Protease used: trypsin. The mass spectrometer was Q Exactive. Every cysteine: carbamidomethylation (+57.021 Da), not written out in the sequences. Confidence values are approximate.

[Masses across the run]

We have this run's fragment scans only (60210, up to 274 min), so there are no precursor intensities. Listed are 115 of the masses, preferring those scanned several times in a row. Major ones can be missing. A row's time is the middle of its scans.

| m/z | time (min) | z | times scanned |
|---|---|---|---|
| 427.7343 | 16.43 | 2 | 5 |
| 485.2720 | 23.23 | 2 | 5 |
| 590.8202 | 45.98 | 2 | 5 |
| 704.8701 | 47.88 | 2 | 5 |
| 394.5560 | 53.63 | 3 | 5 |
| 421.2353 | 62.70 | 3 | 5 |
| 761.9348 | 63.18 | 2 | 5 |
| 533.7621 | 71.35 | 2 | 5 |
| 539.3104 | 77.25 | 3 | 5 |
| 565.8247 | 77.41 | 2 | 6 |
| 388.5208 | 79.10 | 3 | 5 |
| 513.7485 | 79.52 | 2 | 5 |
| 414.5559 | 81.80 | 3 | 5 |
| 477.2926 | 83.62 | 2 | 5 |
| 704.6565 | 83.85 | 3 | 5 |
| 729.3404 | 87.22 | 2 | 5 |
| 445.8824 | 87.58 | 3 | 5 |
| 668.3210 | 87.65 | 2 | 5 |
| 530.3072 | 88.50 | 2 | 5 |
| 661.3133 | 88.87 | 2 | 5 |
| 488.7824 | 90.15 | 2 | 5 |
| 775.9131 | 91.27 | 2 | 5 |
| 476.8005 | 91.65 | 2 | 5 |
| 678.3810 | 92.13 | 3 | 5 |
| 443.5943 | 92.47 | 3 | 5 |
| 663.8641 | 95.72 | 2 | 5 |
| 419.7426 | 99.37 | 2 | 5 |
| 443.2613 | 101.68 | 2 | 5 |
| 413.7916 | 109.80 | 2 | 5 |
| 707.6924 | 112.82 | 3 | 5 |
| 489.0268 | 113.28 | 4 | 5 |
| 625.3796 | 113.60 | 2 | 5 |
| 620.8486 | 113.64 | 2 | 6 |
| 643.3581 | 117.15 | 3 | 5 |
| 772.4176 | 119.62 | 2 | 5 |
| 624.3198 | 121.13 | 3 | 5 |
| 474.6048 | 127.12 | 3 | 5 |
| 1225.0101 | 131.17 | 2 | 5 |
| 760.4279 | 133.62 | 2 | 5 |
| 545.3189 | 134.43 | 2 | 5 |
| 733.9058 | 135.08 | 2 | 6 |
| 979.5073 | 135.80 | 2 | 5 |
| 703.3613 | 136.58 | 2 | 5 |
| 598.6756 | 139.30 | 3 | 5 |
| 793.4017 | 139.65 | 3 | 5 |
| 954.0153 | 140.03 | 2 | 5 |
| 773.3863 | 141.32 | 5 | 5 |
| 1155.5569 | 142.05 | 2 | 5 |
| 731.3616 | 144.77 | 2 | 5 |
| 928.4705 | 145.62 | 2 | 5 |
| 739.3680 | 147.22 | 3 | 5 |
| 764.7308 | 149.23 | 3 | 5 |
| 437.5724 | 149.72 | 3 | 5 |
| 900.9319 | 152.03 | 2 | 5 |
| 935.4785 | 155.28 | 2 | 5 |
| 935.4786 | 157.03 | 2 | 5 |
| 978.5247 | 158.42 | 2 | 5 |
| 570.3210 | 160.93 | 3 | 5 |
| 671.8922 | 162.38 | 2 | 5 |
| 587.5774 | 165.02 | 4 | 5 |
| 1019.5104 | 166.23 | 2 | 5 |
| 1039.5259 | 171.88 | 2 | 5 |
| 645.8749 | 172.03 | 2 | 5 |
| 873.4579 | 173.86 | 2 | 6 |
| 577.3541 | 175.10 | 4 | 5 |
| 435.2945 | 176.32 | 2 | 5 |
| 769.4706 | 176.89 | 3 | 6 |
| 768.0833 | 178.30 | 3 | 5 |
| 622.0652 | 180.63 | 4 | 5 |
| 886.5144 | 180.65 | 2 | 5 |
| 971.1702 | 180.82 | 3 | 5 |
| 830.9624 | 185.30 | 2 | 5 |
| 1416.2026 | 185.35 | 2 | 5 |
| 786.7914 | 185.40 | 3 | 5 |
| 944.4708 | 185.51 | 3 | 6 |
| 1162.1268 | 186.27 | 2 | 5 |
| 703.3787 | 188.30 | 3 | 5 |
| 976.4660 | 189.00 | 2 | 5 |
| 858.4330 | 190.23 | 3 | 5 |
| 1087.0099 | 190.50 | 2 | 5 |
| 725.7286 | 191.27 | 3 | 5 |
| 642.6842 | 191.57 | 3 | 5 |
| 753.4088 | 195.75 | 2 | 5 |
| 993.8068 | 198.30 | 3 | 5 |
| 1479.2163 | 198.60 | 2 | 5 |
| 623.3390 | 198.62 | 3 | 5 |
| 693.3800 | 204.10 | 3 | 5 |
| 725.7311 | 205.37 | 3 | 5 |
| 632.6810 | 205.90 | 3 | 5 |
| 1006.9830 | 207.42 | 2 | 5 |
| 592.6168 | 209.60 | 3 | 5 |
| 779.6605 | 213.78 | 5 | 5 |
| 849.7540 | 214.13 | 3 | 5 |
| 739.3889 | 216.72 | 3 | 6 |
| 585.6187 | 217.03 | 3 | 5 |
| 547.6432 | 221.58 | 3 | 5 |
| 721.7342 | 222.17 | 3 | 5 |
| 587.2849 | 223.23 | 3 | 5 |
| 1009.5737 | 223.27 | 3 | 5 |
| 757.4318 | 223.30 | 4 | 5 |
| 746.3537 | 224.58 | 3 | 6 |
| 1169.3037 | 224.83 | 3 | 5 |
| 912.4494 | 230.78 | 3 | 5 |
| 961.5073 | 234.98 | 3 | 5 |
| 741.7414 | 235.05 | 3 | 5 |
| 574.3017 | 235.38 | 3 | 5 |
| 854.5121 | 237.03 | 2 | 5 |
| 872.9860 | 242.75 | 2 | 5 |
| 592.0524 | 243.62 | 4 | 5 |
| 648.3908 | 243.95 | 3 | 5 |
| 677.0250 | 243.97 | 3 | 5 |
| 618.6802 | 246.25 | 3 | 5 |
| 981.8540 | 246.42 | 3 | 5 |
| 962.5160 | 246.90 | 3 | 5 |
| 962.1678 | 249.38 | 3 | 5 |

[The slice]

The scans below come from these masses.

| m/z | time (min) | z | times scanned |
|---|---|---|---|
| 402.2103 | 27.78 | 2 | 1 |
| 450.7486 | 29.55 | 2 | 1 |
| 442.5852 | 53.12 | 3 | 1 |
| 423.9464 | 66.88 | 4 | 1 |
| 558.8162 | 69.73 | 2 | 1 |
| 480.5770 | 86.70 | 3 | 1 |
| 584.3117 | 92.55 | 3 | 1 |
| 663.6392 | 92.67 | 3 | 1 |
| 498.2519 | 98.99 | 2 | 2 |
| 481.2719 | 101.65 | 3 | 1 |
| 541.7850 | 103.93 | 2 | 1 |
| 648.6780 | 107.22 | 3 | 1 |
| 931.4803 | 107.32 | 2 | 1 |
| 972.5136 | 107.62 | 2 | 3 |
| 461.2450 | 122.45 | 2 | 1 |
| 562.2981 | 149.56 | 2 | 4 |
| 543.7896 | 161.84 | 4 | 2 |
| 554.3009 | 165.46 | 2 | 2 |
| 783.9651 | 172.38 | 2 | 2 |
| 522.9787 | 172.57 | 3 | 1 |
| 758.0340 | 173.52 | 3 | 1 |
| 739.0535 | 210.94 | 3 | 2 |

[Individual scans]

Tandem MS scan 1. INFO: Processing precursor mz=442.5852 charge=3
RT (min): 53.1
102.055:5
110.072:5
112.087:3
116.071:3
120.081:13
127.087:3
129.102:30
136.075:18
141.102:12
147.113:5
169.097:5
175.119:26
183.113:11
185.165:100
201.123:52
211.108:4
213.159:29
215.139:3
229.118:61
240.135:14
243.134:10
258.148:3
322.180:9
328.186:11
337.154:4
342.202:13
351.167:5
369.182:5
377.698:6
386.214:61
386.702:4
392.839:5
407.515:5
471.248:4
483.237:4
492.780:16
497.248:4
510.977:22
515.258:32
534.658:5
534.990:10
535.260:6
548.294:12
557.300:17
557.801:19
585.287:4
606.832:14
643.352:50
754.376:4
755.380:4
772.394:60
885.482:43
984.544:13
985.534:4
Explained peaks:
102.055 → E immonium
112.087 → R-NH3 immonium
175.119 → y1
185.165 → a2
201.123 → VE-CO internal
211.108 → VE-H2O internal
213.159 → b2
215.139 → IE-CO internal
229.118 → VE internal
243.134 → IE internal
322.180 → y5^2+
328.186 → VEV internal
342.202 → b3
377.698 → y6-H2O^2+
386.214 → y3
386.702 → y6^2+
471.248 → EVIE internal
492.780 → y8^2+
497.248 → y4-H2O
515.258 → y4
548.294 → y9-H2O^2+
557.300 → y9^2+
557.801 → y9^2+ iso1
606.832 → y10^2+
643.352 → y5
754.376 → y6-H2O
772.394 → y6
885.482 → y7
984.544 → y8
Top hit: LVEVIEKEPNR [99%]

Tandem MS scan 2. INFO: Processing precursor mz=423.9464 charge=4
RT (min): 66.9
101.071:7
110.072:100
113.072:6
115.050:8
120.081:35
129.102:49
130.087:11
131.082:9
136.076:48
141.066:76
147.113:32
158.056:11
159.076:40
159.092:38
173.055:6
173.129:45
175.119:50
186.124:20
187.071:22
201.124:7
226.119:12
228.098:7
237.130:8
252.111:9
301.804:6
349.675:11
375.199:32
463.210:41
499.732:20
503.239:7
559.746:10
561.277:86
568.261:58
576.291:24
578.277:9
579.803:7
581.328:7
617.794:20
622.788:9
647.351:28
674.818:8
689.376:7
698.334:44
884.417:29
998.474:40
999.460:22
Explained peaks:
110.072 → H immonium
159.076 → a2
159.092 → W immonium
173.055 → DG internal
175.119 → y1
187.071 → b2
252.111 → HN internal
349.675 → y5^2+
375.199 → y3
499.732 → y7^2+
559.746 → y8-NH3^2+
561.277 → y4
568.261 → y8^2+
617.794 → y9^2+
674.818 → y10^2+
698.334 → y5
884.417 → y6
998.474 → y7
Top hit: ADGTNVHNWHWAER [99%]

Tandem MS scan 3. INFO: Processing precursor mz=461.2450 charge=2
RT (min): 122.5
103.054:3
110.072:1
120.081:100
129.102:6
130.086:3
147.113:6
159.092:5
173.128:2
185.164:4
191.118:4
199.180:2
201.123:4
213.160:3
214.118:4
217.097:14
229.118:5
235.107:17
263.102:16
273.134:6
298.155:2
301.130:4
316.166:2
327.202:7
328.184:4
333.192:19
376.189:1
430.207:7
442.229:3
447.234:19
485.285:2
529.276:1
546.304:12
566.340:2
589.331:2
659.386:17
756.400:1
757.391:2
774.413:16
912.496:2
Explained peaks:
120.081 → F immonium
129.102 → y1-H2O
130.086 → y1-NH3
147.113 → y1
159.092 → W immonium
185.164 → LV-CO internal
201.123 → DL-CO internal
213.160 → LV internal
214.118 → VN internal
229.118 → DL internal
235.107 → a2
263.102 → b2
273.134 → NW-CO internal
301.130 → NW internal
316.166 → y2-NH3
327.202 → LVN internal
328.184 → DLV internal
333.192 → y2
376.189 → b3
430.207 → y3-NH3
442.229 → DLVN internal
447.234 → y3
529.276 → y4-NH3
546.304 → y4
659.386 → y5
756.400 → y6-H2O
757.391 → y6-NH3
774.413 → y6
Top hit: FDLVNWK [99%]

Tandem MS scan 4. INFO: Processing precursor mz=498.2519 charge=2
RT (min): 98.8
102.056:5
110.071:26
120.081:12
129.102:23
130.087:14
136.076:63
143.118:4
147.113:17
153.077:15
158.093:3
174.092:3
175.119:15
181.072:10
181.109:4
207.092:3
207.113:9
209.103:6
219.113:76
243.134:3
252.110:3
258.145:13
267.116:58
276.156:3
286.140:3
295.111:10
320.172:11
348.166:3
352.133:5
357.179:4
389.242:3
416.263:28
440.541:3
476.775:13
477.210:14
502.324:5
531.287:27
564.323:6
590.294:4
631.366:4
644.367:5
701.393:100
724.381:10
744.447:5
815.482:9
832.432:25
Explained peaks:
136.076 → Y immonium
158.093 → y1-NH3
175.119 → y1
267.116 → a2
286.140 → GID internal
295.111 → b2
352.133 → b3
357.179 → GIDA internal
416.263 → y4
531.287 → y5
644.367 → y6
701.393 → y7
832.432 → y8
Top hit: YMGIDALGR [99%]

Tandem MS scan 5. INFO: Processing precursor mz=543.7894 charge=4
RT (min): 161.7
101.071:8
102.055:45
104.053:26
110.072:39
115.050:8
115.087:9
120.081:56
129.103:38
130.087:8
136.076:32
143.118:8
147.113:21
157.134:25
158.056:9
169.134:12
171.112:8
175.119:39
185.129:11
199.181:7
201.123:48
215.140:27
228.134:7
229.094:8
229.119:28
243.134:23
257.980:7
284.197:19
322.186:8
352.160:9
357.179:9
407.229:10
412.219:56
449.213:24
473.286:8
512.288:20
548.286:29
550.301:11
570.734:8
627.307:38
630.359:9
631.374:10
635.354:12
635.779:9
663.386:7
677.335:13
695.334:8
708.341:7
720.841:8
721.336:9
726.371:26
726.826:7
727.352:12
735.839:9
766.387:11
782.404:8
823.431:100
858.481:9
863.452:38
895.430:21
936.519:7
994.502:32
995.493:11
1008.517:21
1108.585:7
Explained peaks:
102.055 → E immonium
104.053 → M immonium
110.072 → H immonium
129.103 → y1-H2O
130.087 → y1-NH3
147.113 → y1
157.134 → IA-CO internal
185.129 → IA internal
201.123 → a2
215.140 → EI-CO internal
229.119 → b2
243.134 → EI internal
322.186 → IAH internal
352.160 → VDH internal
412.219 → y7^2+
449.213 → PVDH internal
512.288 → y4
548.286 → PVDHV internal
550.301 → b5
627.307 → y5
663.386 → b6
726.371 → y6
823.431 → y7
863.452 → b8
936.519 → y8
994.502 → b9
Top hit: VEIAHIAEMIELPVDHVEK [99%]

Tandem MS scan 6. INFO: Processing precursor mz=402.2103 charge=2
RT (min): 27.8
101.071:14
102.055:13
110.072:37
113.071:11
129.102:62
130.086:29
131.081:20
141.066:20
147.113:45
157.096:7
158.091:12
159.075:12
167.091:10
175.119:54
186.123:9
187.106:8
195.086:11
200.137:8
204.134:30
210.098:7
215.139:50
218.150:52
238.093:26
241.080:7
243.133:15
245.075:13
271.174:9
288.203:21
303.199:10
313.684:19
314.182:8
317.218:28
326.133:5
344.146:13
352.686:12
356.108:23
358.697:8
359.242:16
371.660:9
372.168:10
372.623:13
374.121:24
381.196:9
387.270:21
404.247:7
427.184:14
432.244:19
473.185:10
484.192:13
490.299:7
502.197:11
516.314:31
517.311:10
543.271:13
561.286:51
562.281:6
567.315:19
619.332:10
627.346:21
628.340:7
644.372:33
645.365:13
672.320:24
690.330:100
Explained peaks: no assignments
Top hit: unknown

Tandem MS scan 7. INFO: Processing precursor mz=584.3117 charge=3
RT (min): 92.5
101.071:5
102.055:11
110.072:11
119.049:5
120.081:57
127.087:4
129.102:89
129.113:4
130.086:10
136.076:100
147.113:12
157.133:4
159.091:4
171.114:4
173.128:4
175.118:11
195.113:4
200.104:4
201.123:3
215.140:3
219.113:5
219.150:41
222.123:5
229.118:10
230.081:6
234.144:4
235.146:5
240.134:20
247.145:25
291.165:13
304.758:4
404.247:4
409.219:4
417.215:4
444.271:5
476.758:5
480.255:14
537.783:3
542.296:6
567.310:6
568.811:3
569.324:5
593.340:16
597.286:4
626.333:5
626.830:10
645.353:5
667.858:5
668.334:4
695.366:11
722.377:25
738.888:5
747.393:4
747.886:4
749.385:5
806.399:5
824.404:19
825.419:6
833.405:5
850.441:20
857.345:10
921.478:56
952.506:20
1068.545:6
Explained peaks:
101.071 → Q immonium
102.055 → a1
129.102 → y1-H2O
130.086 → y1-NH3
136.076 → Y immonium
147.113 → y1
234.144 → y2
240.134 → b2-H2O
291.165 → y3
404.247 → y4
476.758 → y8^2+
567.310 → y5
568.811 → y10^2+
597.286 → b5-H2O
626.333 → y11^2+
668.334 → b6-H2O
695.366 → y6
722.377 → b12-NH3^2+
738.888 → y13-NH3^2+
747.393 → y13^2+
806.399 → y7-H2O
824.404 → y7
952.506 → y8
Top hit: EKELDAIKEQYLGSK [99%]

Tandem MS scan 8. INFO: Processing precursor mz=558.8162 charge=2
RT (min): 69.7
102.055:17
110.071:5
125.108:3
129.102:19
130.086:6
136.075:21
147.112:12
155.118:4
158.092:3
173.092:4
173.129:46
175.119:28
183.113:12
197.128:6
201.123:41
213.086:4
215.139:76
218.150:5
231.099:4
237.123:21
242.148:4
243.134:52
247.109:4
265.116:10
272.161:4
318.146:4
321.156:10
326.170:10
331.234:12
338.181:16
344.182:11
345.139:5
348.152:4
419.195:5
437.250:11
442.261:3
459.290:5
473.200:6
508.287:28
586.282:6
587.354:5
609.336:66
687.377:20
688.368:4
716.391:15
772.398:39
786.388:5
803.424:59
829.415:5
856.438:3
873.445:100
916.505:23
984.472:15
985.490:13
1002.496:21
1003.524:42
Explained peaks:
102.055 → E immonium
129.102 → y1-H2O
130.086 → y1-NH3
147.112 → y1
173.129 → a2
183.113 → b2-H2O
201.123 → b2
218.150 → y2
331.234 → y3
345.139 → SEQ internal
442.261 → y4-NH3
459.290 → y4
473.200 → SEQQ internal
587.354 → y5
716.391 → y6
786.388 → b7
803.424 → y7
916.505 → y8
1003.524 → y9
Top hit: LSLSEQQLAK [99%]

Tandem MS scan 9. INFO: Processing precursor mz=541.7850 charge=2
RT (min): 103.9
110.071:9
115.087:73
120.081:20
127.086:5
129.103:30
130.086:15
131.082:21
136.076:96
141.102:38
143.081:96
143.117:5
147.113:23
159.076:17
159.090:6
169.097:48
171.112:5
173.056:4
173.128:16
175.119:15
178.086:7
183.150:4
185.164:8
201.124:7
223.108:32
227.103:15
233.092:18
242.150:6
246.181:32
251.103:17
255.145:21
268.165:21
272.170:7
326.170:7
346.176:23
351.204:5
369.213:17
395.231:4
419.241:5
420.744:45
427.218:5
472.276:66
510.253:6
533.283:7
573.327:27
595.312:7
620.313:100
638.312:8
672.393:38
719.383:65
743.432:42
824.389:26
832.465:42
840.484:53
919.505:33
Explained peaks:
120.081 → F immonium
136.076 → Y immonium
175.119 → y1
223.108 → a2
233.092 → b2-H2O
251.103 → b2
255.145 → y2-NH3
272.170 → y2
346.176 → b3-H2O
419.241 → y3
533.283 → y4
620.313 → y5
719.383 → y6
832.465 → y7
919.505 → y8
Top hit: YSLVSNFPR [99%]

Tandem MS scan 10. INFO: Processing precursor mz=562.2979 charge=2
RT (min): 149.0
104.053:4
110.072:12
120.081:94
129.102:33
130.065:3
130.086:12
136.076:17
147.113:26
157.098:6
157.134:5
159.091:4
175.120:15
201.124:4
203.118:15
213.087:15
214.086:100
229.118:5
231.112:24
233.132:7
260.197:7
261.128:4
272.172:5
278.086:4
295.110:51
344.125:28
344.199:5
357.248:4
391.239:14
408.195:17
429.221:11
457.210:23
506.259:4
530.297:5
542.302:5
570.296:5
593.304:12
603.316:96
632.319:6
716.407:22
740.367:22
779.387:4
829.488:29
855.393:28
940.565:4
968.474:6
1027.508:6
Explained peaks:
104.053 → M immonium
120.081 → F immonium
129.102 → y1-H2O
130.086 → y1-NH3
147.113 → y1
213.087 → PD internal
231.112 → b2-CH4SO
233.132 → M[+15.9949]I-CO internal
260.197 → y2
261.128 → M[+15.9949]I internal
295.110 → b2
344.125 → PDM internal
344.199 → b3-CH4SO
391.239 → y3
408.195 → b3
457.210 → IPDM internal
506.259 → y4
530.297 → p-CH4SO^2+
603.316 → y5
716.407 → y6
829.488 → y7
Top hit: FM[+15.9949]IIPDMLK [99%]

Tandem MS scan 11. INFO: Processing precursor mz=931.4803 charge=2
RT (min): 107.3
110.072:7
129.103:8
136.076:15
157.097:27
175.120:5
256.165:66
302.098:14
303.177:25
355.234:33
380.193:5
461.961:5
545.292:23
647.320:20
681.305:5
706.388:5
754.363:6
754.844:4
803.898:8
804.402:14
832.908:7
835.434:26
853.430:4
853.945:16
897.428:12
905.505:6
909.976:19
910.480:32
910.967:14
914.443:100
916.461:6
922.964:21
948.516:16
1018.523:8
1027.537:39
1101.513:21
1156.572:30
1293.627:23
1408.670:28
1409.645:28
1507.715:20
Explained peaks:
110.072 → H immonium
129.103 → a1
157.097 → b1
175.120 → y1
256.165 → b2
303.177 → y2
355.234 → b3
380.193 → HEL internal
647.320 → y11^2+
706.388 → b6
754.363 → y13^2+
803.898 → y14^2+
804.402 → y14^2+ iso1
835.434 → b7
853.430 → y15^2+
897.428 → y8-NH3
914.443 → y8
922.964 → p-NH3^2+
948.516 → b8
1027.537 → y9
1156.572 → y10
1293.627 → y11
1408.670 → y12
1507.715 → y13
Top hit: [+43.0058]-IVVVDHELPNQGSQQR [85%]

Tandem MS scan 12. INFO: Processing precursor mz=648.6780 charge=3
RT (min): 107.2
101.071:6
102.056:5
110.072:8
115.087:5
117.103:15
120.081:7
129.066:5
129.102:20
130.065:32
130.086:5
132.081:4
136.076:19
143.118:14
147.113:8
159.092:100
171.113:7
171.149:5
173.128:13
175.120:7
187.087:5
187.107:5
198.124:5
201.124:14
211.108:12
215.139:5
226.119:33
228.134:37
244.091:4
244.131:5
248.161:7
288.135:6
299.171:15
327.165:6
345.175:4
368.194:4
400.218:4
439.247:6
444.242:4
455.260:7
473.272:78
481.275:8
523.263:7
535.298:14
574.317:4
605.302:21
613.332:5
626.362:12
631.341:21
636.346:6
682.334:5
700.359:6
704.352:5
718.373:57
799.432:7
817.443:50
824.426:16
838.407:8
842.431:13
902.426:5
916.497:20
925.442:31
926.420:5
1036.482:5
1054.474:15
Explained peaks:
101.071 → Q immonium
129.066 → GA internal
129.102 → y1-H2O
130.086 → y1-NH3
143.118 → IG-CO internal
147.113 → y1
159.092 → W immonium
171.113 → IG internal
173.128 → SI-CO internal
187.107 → VS internal
198.124 → PQ-CO internal
201.124 → SI internal
211.108 → b2-NH3
226.119 → PQ internal
228.134 → b2
244.131 → VSG internal
248.161 → y2
288.135 → TW internal
299.171 → b3
327.165 → TPQ internal
345.175 → VSGT internal
368.194 → b4-H2O
400.218 → y8-H2O^2+
455.260 → y4-H2O
473.272 → y4
481.275 → b5-H2O
574.317 → y5
613.332 → y6-H2O
631.341 → y6
700.359 → y7-H2O
718.373 → y7
799.432 → y8-H2O
817.443 → y8
824.426 → b9-H2O
842.431 → b9
Top hit: VQASIGANTWVVSGTPQTK [99%]

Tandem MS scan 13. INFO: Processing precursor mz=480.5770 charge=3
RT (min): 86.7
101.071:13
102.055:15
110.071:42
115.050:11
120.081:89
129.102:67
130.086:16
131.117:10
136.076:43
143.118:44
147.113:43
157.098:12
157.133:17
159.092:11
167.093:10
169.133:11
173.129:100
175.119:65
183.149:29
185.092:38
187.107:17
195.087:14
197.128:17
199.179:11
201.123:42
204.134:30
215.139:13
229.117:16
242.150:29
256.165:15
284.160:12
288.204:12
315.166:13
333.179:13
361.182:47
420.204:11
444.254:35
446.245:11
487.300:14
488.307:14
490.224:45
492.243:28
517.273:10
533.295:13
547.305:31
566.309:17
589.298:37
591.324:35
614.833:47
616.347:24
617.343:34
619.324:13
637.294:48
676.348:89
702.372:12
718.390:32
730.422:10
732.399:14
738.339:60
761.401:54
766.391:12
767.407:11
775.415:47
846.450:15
Explained peaks: no assignments
Top hit: none found

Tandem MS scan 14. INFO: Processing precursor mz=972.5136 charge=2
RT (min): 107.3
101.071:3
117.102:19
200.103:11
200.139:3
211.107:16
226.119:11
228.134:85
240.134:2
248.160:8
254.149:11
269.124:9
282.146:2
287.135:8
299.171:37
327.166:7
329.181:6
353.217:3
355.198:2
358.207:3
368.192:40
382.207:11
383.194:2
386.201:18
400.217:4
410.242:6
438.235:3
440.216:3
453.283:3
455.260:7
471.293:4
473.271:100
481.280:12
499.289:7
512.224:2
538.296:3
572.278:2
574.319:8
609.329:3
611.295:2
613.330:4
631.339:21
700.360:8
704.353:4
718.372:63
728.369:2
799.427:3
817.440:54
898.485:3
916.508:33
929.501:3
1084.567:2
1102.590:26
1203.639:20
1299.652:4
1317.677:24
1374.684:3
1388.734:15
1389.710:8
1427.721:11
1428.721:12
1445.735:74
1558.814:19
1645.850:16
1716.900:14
Same neutral mass as scan 12, at another charge and at about the same time. Shared peaks include scan 12's b2, b3, y2, y4, y5, y6, y7 and y8.
Explained peaks:
101.071 → Q immonium
200.103 → QA internal
200.139 → a2
211.107 → b2-NH3
226.119 → PQ internal
228.134 → b2
248.160 → y2
269.124 → QAS-H2O internal
282.146 → b3-NH3
287.135 → QAS internal
299.171 → b3
327.166 → TPQ internal
329.181 → ASIG internal
358.207 → y3-H2O
368.192 → b4-H2O
386.201 → b4
400.217 → QASI internal
455.260 → y4-H2O
471.293 → a5
473.271 → y4
481.280 → b5-H2O
499.289 → b5
538.296 → b6-H2O
574.319 → y5
609.329 → b7-H2O
613.330 → y6-H2O
631.339 → y6
700.360 → y7-H2O
718.372 → y7
799.427 → y8-H2O
817.440 → y8
916.508 → y9
1084.567 → y10-H2O
1102.590 → y10
1203.639 → y11
1317.677 → y12
1427.721 → y14-H2O
1428.721 → y14-NH3
1445.735 → y14
1558.814 → y15
1645.850 → y16
1716.900 → y17
Top hit: VQASIGANTWVVSGTPQTK [99%]

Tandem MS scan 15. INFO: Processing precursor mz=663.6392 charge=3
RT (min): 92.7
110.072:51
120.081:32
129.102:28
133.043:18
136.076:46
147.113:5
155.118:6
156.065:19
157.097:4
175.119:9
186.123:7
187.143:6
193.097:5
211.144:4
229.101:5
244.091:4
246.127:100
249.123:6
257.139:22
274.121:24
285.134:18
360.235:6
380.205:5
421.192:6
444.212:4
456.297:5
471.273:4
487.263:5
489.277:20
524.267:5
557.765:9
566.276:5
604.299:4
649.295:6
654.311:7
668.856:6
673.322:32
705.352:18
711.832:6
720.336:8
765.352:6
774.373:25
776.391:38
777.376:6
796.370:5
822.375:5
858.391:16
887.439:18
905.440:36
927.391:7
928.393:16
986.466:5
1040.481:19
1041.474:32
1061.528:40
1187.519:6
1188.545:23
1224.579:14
Explained peaks:
120.081 → F immonium
129.102 → y1-H2O
133.043 → a1
136.076 → Y immonium
147.113 → y1
157.097 → GV internal
244.091 → EN internal
246.127 → a2
274.121 → b2
360.235 → y3
421.192 → b3
444.212 → y8-H2O^2+
471.273 → y4-H2O
489.277 → y4
604.299 → y5
654.311 → y12-H2O^2+
705.352 → y6
711.832 → y13-NH3^2+
720.336 → y13^2+
776.391 → y7
858.391 → y15^2+
887.439 → y8-H2O
905.440 → y8
928.393 → b7
1061.528 → y10
1224.579 → y11
Top hit: CLFENTYGVEATDEGRK [99%]

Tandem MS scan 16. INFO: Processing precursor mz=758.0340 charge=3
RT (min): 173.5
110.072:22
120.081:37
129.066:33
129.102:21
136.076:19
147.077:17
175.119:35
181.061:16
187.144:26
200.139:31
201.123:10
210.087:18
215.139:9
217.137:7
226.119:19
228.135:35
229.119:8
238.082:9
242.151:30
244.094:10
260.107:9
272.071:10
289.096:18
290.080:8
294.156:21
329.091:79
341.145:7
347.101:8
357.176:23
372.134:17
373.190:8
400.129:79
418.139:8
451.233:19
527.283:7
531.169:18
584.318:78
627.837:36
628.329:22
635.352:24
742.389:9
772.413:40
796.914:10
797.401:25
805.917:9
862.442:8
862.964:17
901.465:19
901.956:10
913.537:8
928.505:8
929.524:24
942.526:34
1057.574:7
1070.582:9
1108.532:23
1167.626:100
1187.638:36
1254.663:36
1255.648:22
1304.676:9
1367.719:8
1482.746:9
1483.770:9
Explained peaks:
110.072 → H immonium
120.081 → F immonium
129.066 → GA internal
175.119 → y1
201.123 → LS internal
226.119 → y3^2+
229.119 → DL internal
242.151 → LQ internal
244.094 → QD internal
260.107 → GAM internal
272.071 → b2-H2O
289.096 → CGA internal
290.080 → b2
329.091 → b3-H2O
347.101 → b3
357.176 → LQD internal
373.190 → MLQ internal
400.129 → b4-H2O
418.139 → b4
451.233 → y3
527.283 → y9-NH3^2+
531.169 → b5-H2O
584.318 → y10^2+
627.837 → y11^2+
635.352 → y5
772.413 → y6
796.914 → y14-H2O^2+
797.401 → y14-NH3^2+
805.917 → y14^2+
942.526 → y8
1070.582 → y9
1167.626 → y10
1254.663 → y11
1482.746 → y13
Top hit: ECGAMLQDLSPQGLHAIFER [99%]

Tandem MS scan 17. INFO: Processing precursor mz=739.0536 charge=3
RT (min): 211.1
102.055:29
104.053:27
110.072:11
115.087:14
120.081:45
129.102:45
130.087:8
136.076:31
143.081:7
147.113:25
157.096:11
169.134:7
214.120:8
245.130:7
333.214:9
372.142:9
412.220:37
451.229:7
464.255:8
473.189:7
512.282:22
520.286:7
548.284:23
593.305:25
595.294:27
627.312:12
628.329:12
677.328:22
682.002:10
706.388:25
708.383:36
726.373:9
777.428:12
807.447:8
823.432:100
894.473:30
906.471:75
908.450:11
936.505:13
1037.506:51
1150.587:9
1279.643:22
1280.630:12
Relative to scan 5, this peptide measures about 43.01 Da heavier. The peaks in common include that scan's y1, y4, y5, y6, y7, y7^2+ and y8. Moved by the same mass: that scan's b5 to 593.305, b6 to 706.388, b8 to 906.471, b9 to 1037.506.
Explained peaks:
102.055 → E immonium
104.053 → M immonium
110.072 → H immonium
115.087 → a1
129.102 → y1-H2O
130.087 → y1-NH3
143.081 → b1
147.113 → y1
245.130 → MI internal
412.220 → y7^2+
451.229 → EIAH internal
512.282 → y4
548.284 → PVDHV internal
593.305 → b5
627.312 → y5
677.328 → PVDHVE internal
706.388 → b6
726.373 → y6
777.428 → b7
823.432 → y7
906.471 → b8
936.505 → y8
1037.506 → b9
1150.587 → b10
1279.643 → b11
Top hit: [+43.0058]-VEIAHIAEMIELPVDHVEK [80%]

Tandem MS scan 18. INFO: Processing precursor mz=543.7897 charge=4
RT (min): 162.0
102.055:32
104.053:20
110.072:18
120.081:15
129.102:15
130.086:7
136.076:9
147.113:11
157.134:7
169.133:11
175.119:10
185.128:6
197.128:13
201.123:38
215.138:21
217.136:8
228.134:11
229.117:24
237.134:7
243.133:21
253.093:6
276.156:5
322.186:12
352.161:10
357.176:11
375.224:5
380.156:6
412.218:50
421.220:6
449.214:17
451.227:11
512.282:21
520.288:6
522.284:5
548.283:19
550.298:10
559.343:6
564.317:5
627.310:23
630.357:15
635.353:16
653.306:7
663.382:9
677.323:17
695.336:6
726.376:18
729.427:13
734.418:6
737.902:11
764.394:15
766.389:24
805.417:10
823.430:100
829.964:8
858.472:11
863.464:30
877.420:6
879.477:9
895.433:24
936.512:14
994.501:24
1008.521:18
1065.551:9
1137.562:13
Same precursor as scan 5 and at about the same time. Recurring here: scan 5's b9, y1, y4, y5, y6, y7, y7^2+ and y8.
Explained peaks:
102.055 → E immonium
104.053 → M immonium
110.072 → H immonium
129.102 → y1-H2O
130.086 → y1-NH3
147.113 → y1
157.134 → IA-CO internal
169.133 → PV-CO internal
185.128 → IA internal
197.128 → PV internal
201.123 → a2
215.138 → EI-CO internal
229.117 → b2
237.134 → HV internal
243.133 → EI internal
253.093 → DH internal
276.156 → y2
322.186 → IAH internal
352.161 → VDH internal
375.224 → y3
412.218 → y7^2+
449.214 → PVDH internal
451.227 → EIAH internal
512.282 → y4
548.283 → PVDHV internal
550.298 → b5
627.310 → y5
663.382 → b6
677.323 → PVDHVE internal
726.376 → y6
734.418 → b7
805.417 → y7-H2O
823.430 → y7
863.464 → b8
936.512 → y8
994.501 → b9
1065.551 → y9
Top hit: VEIAHIAEMIELPVDHVEK [99%]

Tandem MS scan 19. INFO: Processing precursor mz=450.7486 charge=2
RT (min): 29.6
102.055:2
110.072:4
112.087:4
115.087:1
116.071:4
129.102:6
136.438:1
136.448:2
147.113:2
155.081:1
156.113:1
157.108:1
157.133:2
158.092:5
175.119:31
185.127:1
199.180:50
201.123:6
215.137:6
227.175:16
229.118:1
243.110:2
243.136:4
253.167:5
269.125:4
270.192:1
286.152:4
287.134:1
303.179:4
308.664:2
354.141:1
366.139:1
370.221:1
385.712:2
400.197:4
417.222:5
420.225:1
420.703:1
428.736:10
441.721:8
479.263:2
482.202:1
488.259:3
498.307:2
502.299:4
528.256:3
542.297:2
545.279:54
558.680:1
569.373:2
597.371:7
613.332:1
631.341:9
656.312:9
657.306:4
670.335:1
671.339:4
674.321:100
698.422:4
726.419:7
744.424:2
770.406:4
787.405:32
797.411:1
Explained peaks:
102.055 → E immonium
112.087 → R-NH3 immonium
157.108 → y1-H2O
158.092 → y1-NH3
175.119 → y1
199.180 → a2
215.137 → LE-CO internal
227.175 → b2
243.110 → NQ internal
243.136 → LE internal
286.152 → y2-NH3
303.179 → y2
400.197 → y3-NH3
417.222 → y3
488.259 → y4
528.256 → y5-NH3
545.279 → y5
656.312 → y6-H2O
674.321 → y6
787.405 → y7
Top hit: ILEGANQR [99%]

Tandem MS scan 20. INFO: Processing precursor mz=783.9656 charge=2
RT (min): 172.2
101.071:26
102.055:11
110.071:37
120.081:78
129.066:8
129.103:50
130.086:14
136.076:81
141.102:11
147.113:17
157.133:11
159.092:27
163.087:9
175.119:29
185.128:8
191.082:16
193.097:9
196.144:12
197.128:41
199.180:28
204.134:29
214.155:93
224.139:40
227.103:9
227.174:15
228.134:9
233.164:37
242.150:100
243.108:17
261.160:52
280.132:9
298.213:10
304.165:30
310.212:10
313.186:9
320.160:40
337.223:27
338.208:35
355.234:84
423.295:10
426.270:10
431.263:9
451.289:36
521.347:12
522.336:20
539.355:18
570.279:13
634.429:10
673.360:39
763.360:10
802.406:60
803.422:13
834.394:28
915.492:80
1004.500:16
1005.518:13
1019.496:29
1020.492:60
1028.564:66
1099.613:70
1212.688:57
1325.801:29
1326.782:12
Explained peaks:
101.071 → a1
102.055 → E immonium
129.103 → y1-H2O
130.086 → y1-NH3
147.113 → y1
157.133 → LA-CO internal
185.128 → LA internal
199.180 → LI-CO internal
204.134 → y2
214.155 → a2
224.139 → b2-H2O
227.174 → LI internal
228.134 → NL internal
242.150 → b2
243.108 → NQ internal
298.213 → ILA internal
337.223 → b3-H2O
338.208 → b3-NH3
355.234 → b3
431.263 → y4
451.289 → b4-NH3
521.347 → b5-H2O
522.336 → b5-NH3
539.355 → b5
634.429 → b6-H2O
673.360 → y6
802.406 → y7
915.492 → y8
1028.564 → y9
1099.613 → y10
1212.688 → y11
1325.801 → y12
Top hit: QLILAILENQNLGK [99%]

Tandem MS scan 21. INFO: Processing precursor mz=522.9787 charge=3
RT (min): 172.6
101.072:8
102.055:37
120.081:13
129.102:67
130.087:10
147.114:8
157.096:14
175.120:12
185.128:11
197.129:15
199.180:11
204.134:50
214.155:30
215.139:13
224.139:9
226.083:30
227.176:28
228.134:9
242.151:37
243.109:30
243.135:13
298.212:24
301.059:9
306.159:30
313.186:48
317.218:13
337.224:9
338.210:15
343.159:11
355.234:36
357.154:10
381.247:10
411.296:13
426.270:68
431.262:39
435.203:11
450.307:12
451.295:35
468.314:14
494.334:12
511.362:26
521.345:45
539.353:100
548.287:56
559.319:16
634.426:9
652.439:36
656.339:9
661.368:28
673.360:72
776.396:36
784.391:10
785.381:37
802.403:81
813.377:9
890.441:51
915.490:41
The same neutral mass as scan 20, in a different charge state and at about the same time. The peaks in common include that scan's b3, b5, y1, y2, y4, y6, y7 and y8.
Explained peaks:
101.072 → a1
102.055 → E immonium
129.102 → y1-H2O
130.087 → y1-NH3
147.114 → y1
185.128 → LA internal
199.180 → LI-CO internal
204.134 → y2
214.155 → a2
215.139 → LE-CO internal
224.139 → b2-H2O
227.176 → LI internal
228.134 → NL internal
242.151 → b2
243.109 → NQ internal
243.135 → LE internal
298.212 → ILA internal
317.218 → y3
337.224 → b3-H2O
338.210 → b3-NH3
355.234 → b3
357.154 → NQN internal
411.296 → LILA internal
431.262 → y4
450.307 → b4-H2O
451.295 → b4-NH3
468.314 → b4
511.362 → a5
521.345 → b5-H2O
539.353 → b5
559.319 → y5
634.426 → b6-H2O
652.439 → b6
656.339 → y6-NH3
673.360 → y6
784.391 → y7-H2O
785.381 → y7-NH3
802.403 → y7
915.490 → y8
Top hit: QLILAILENQNLGK [99%]

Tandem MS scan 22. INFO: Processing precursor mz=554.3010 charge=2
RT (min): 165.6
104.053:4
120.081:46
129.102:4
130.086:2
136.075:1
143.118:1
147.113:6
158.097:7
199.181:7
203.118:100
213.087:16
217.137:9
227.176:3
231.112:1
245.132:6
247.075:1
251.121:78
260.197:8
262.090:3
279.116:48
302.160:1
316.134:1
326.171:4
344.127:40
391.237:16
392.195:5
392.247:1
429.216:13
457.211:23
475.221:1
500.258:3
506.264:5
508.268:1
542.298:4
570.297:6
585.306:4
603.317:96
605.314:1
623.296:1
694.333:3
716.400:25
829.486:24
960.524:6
Against scan 10, the neutral mass is about 15.99 Da lighter. The peaks in common include that scan's y1, y2, y3, y4, y5, y6 and y7. Shifted by that mass: scan 10's b2 to 279.116, b3 to 392.195.
Explained peaks:
104.053 → M immonium
120.081 → F immonium
129.102 → y1-H2O
130.086 → y1-NH3
147.113 → y1
199.181 → II-CO internal
213.087 → PD internal
217.137 → MI-CO internal
227.176 → II internal
245.132 → MI internal
247.075 → DM internal
251.121 → a2
260.197 → y2
279.116 → b2
302.160 → y5^2+
326.171 → IPD internal
344.127 → PDM internal
391.237 → y3
392.195 → b3
457.211 → IPDM internal
506.264 → y4
585.306 → y5-H2O
603.317 → y5
716.400 → y6
829.486 → y7
960.524 → y8
Top hit: FMIIPDMLK [99%]

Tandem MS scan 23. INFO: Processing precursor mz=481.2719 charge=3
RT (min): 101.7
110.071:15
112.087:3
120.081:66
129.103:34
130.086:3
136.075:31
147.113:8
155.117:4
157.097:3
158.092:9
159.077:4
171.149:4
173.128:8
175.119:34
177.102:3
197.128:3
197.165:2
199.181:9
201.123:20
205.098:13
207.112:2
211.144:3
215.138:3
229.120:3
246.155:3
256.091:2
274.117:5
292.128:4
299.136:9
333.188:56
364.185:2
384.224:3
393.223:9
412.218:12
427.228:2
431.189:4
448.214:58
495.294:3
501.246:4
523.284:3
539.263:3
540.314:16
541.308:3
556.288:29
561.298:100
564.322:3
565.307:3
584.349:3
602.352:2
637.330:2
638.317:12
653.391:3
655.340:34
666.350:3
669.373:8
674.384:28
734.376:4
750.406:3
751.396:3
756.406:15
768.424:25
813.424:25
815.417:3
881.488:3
Explained peaks:
112.087 → R-NH3 immonium
158.092 → y1-NH3
159.077 → SA internal
175.119 → y1
201.123 → a2
229.120 → b2
246.155 → y2
299.136 → PSN internal
333.188 → y3
412.218 → PSNL internal
427.228 → KPSN internal
431.189 → y4-NH3
448.214 → y4
523.284 → b5-H2O
561.298 → y5
637.330 → b6-H2O
638.317 → b6-NH3
655.340 → b6
674.384 → y6
750.406 → b7-H2O
751.396 → b7-NH3
768.424 → b7
Top hit: DIKPSNLLIDSAR [99%]

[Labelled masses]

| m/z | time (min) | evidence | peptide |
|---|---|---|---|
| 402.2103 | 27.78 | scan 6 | no label |
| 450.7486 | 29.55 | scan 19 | ILEGANQR |
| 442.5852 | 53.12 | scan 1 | LVEVIEKEPNR |
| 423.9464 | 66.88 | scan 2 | ADGTNVHNWHWAER |
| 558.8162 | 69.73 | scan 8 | LSLSEQQLAK |
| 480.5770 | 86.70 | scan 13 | no label |
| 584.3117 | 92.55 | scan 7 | EKELDAIKEQYLGSK |
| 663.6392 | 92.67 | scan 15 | CLFENTYGVEATDEGRK |
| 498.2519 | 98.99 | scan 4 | YMGIDALGR |
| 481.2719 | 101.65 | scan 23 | DIKPSNLLIDSAR |
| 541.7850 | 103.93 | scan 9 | YSLVSNFPR |
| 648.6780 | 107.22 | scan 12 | VQASIGANTWVVSGTPQTK |
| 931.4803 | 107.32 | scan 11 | [+43.0058]-IVVVDHELPNQGSQQR |
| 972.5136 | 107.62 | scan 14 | VQASIGANTWVVSGTPQTK |
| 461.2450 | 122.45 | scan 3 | FDLVNWK |
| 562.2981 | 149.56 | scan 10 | FM[+15.9949]IIPDMLK |
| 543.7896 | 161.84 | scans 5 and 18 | VEIAHIAEMIELPVDHVEK |
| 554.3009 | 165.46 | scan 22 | FMIIPDMLK |
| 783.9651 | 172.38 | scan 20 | QLILAILENQNLGK |
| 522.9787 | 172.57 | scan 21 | QLILAILENQNLGK |
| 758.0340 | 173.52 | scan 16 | ECGAMLQDLSPQGLHAIFER |
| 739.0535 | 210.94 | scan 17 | [+43.0058]-VEIAHIAEMIELPVDHVEK (uncertain) |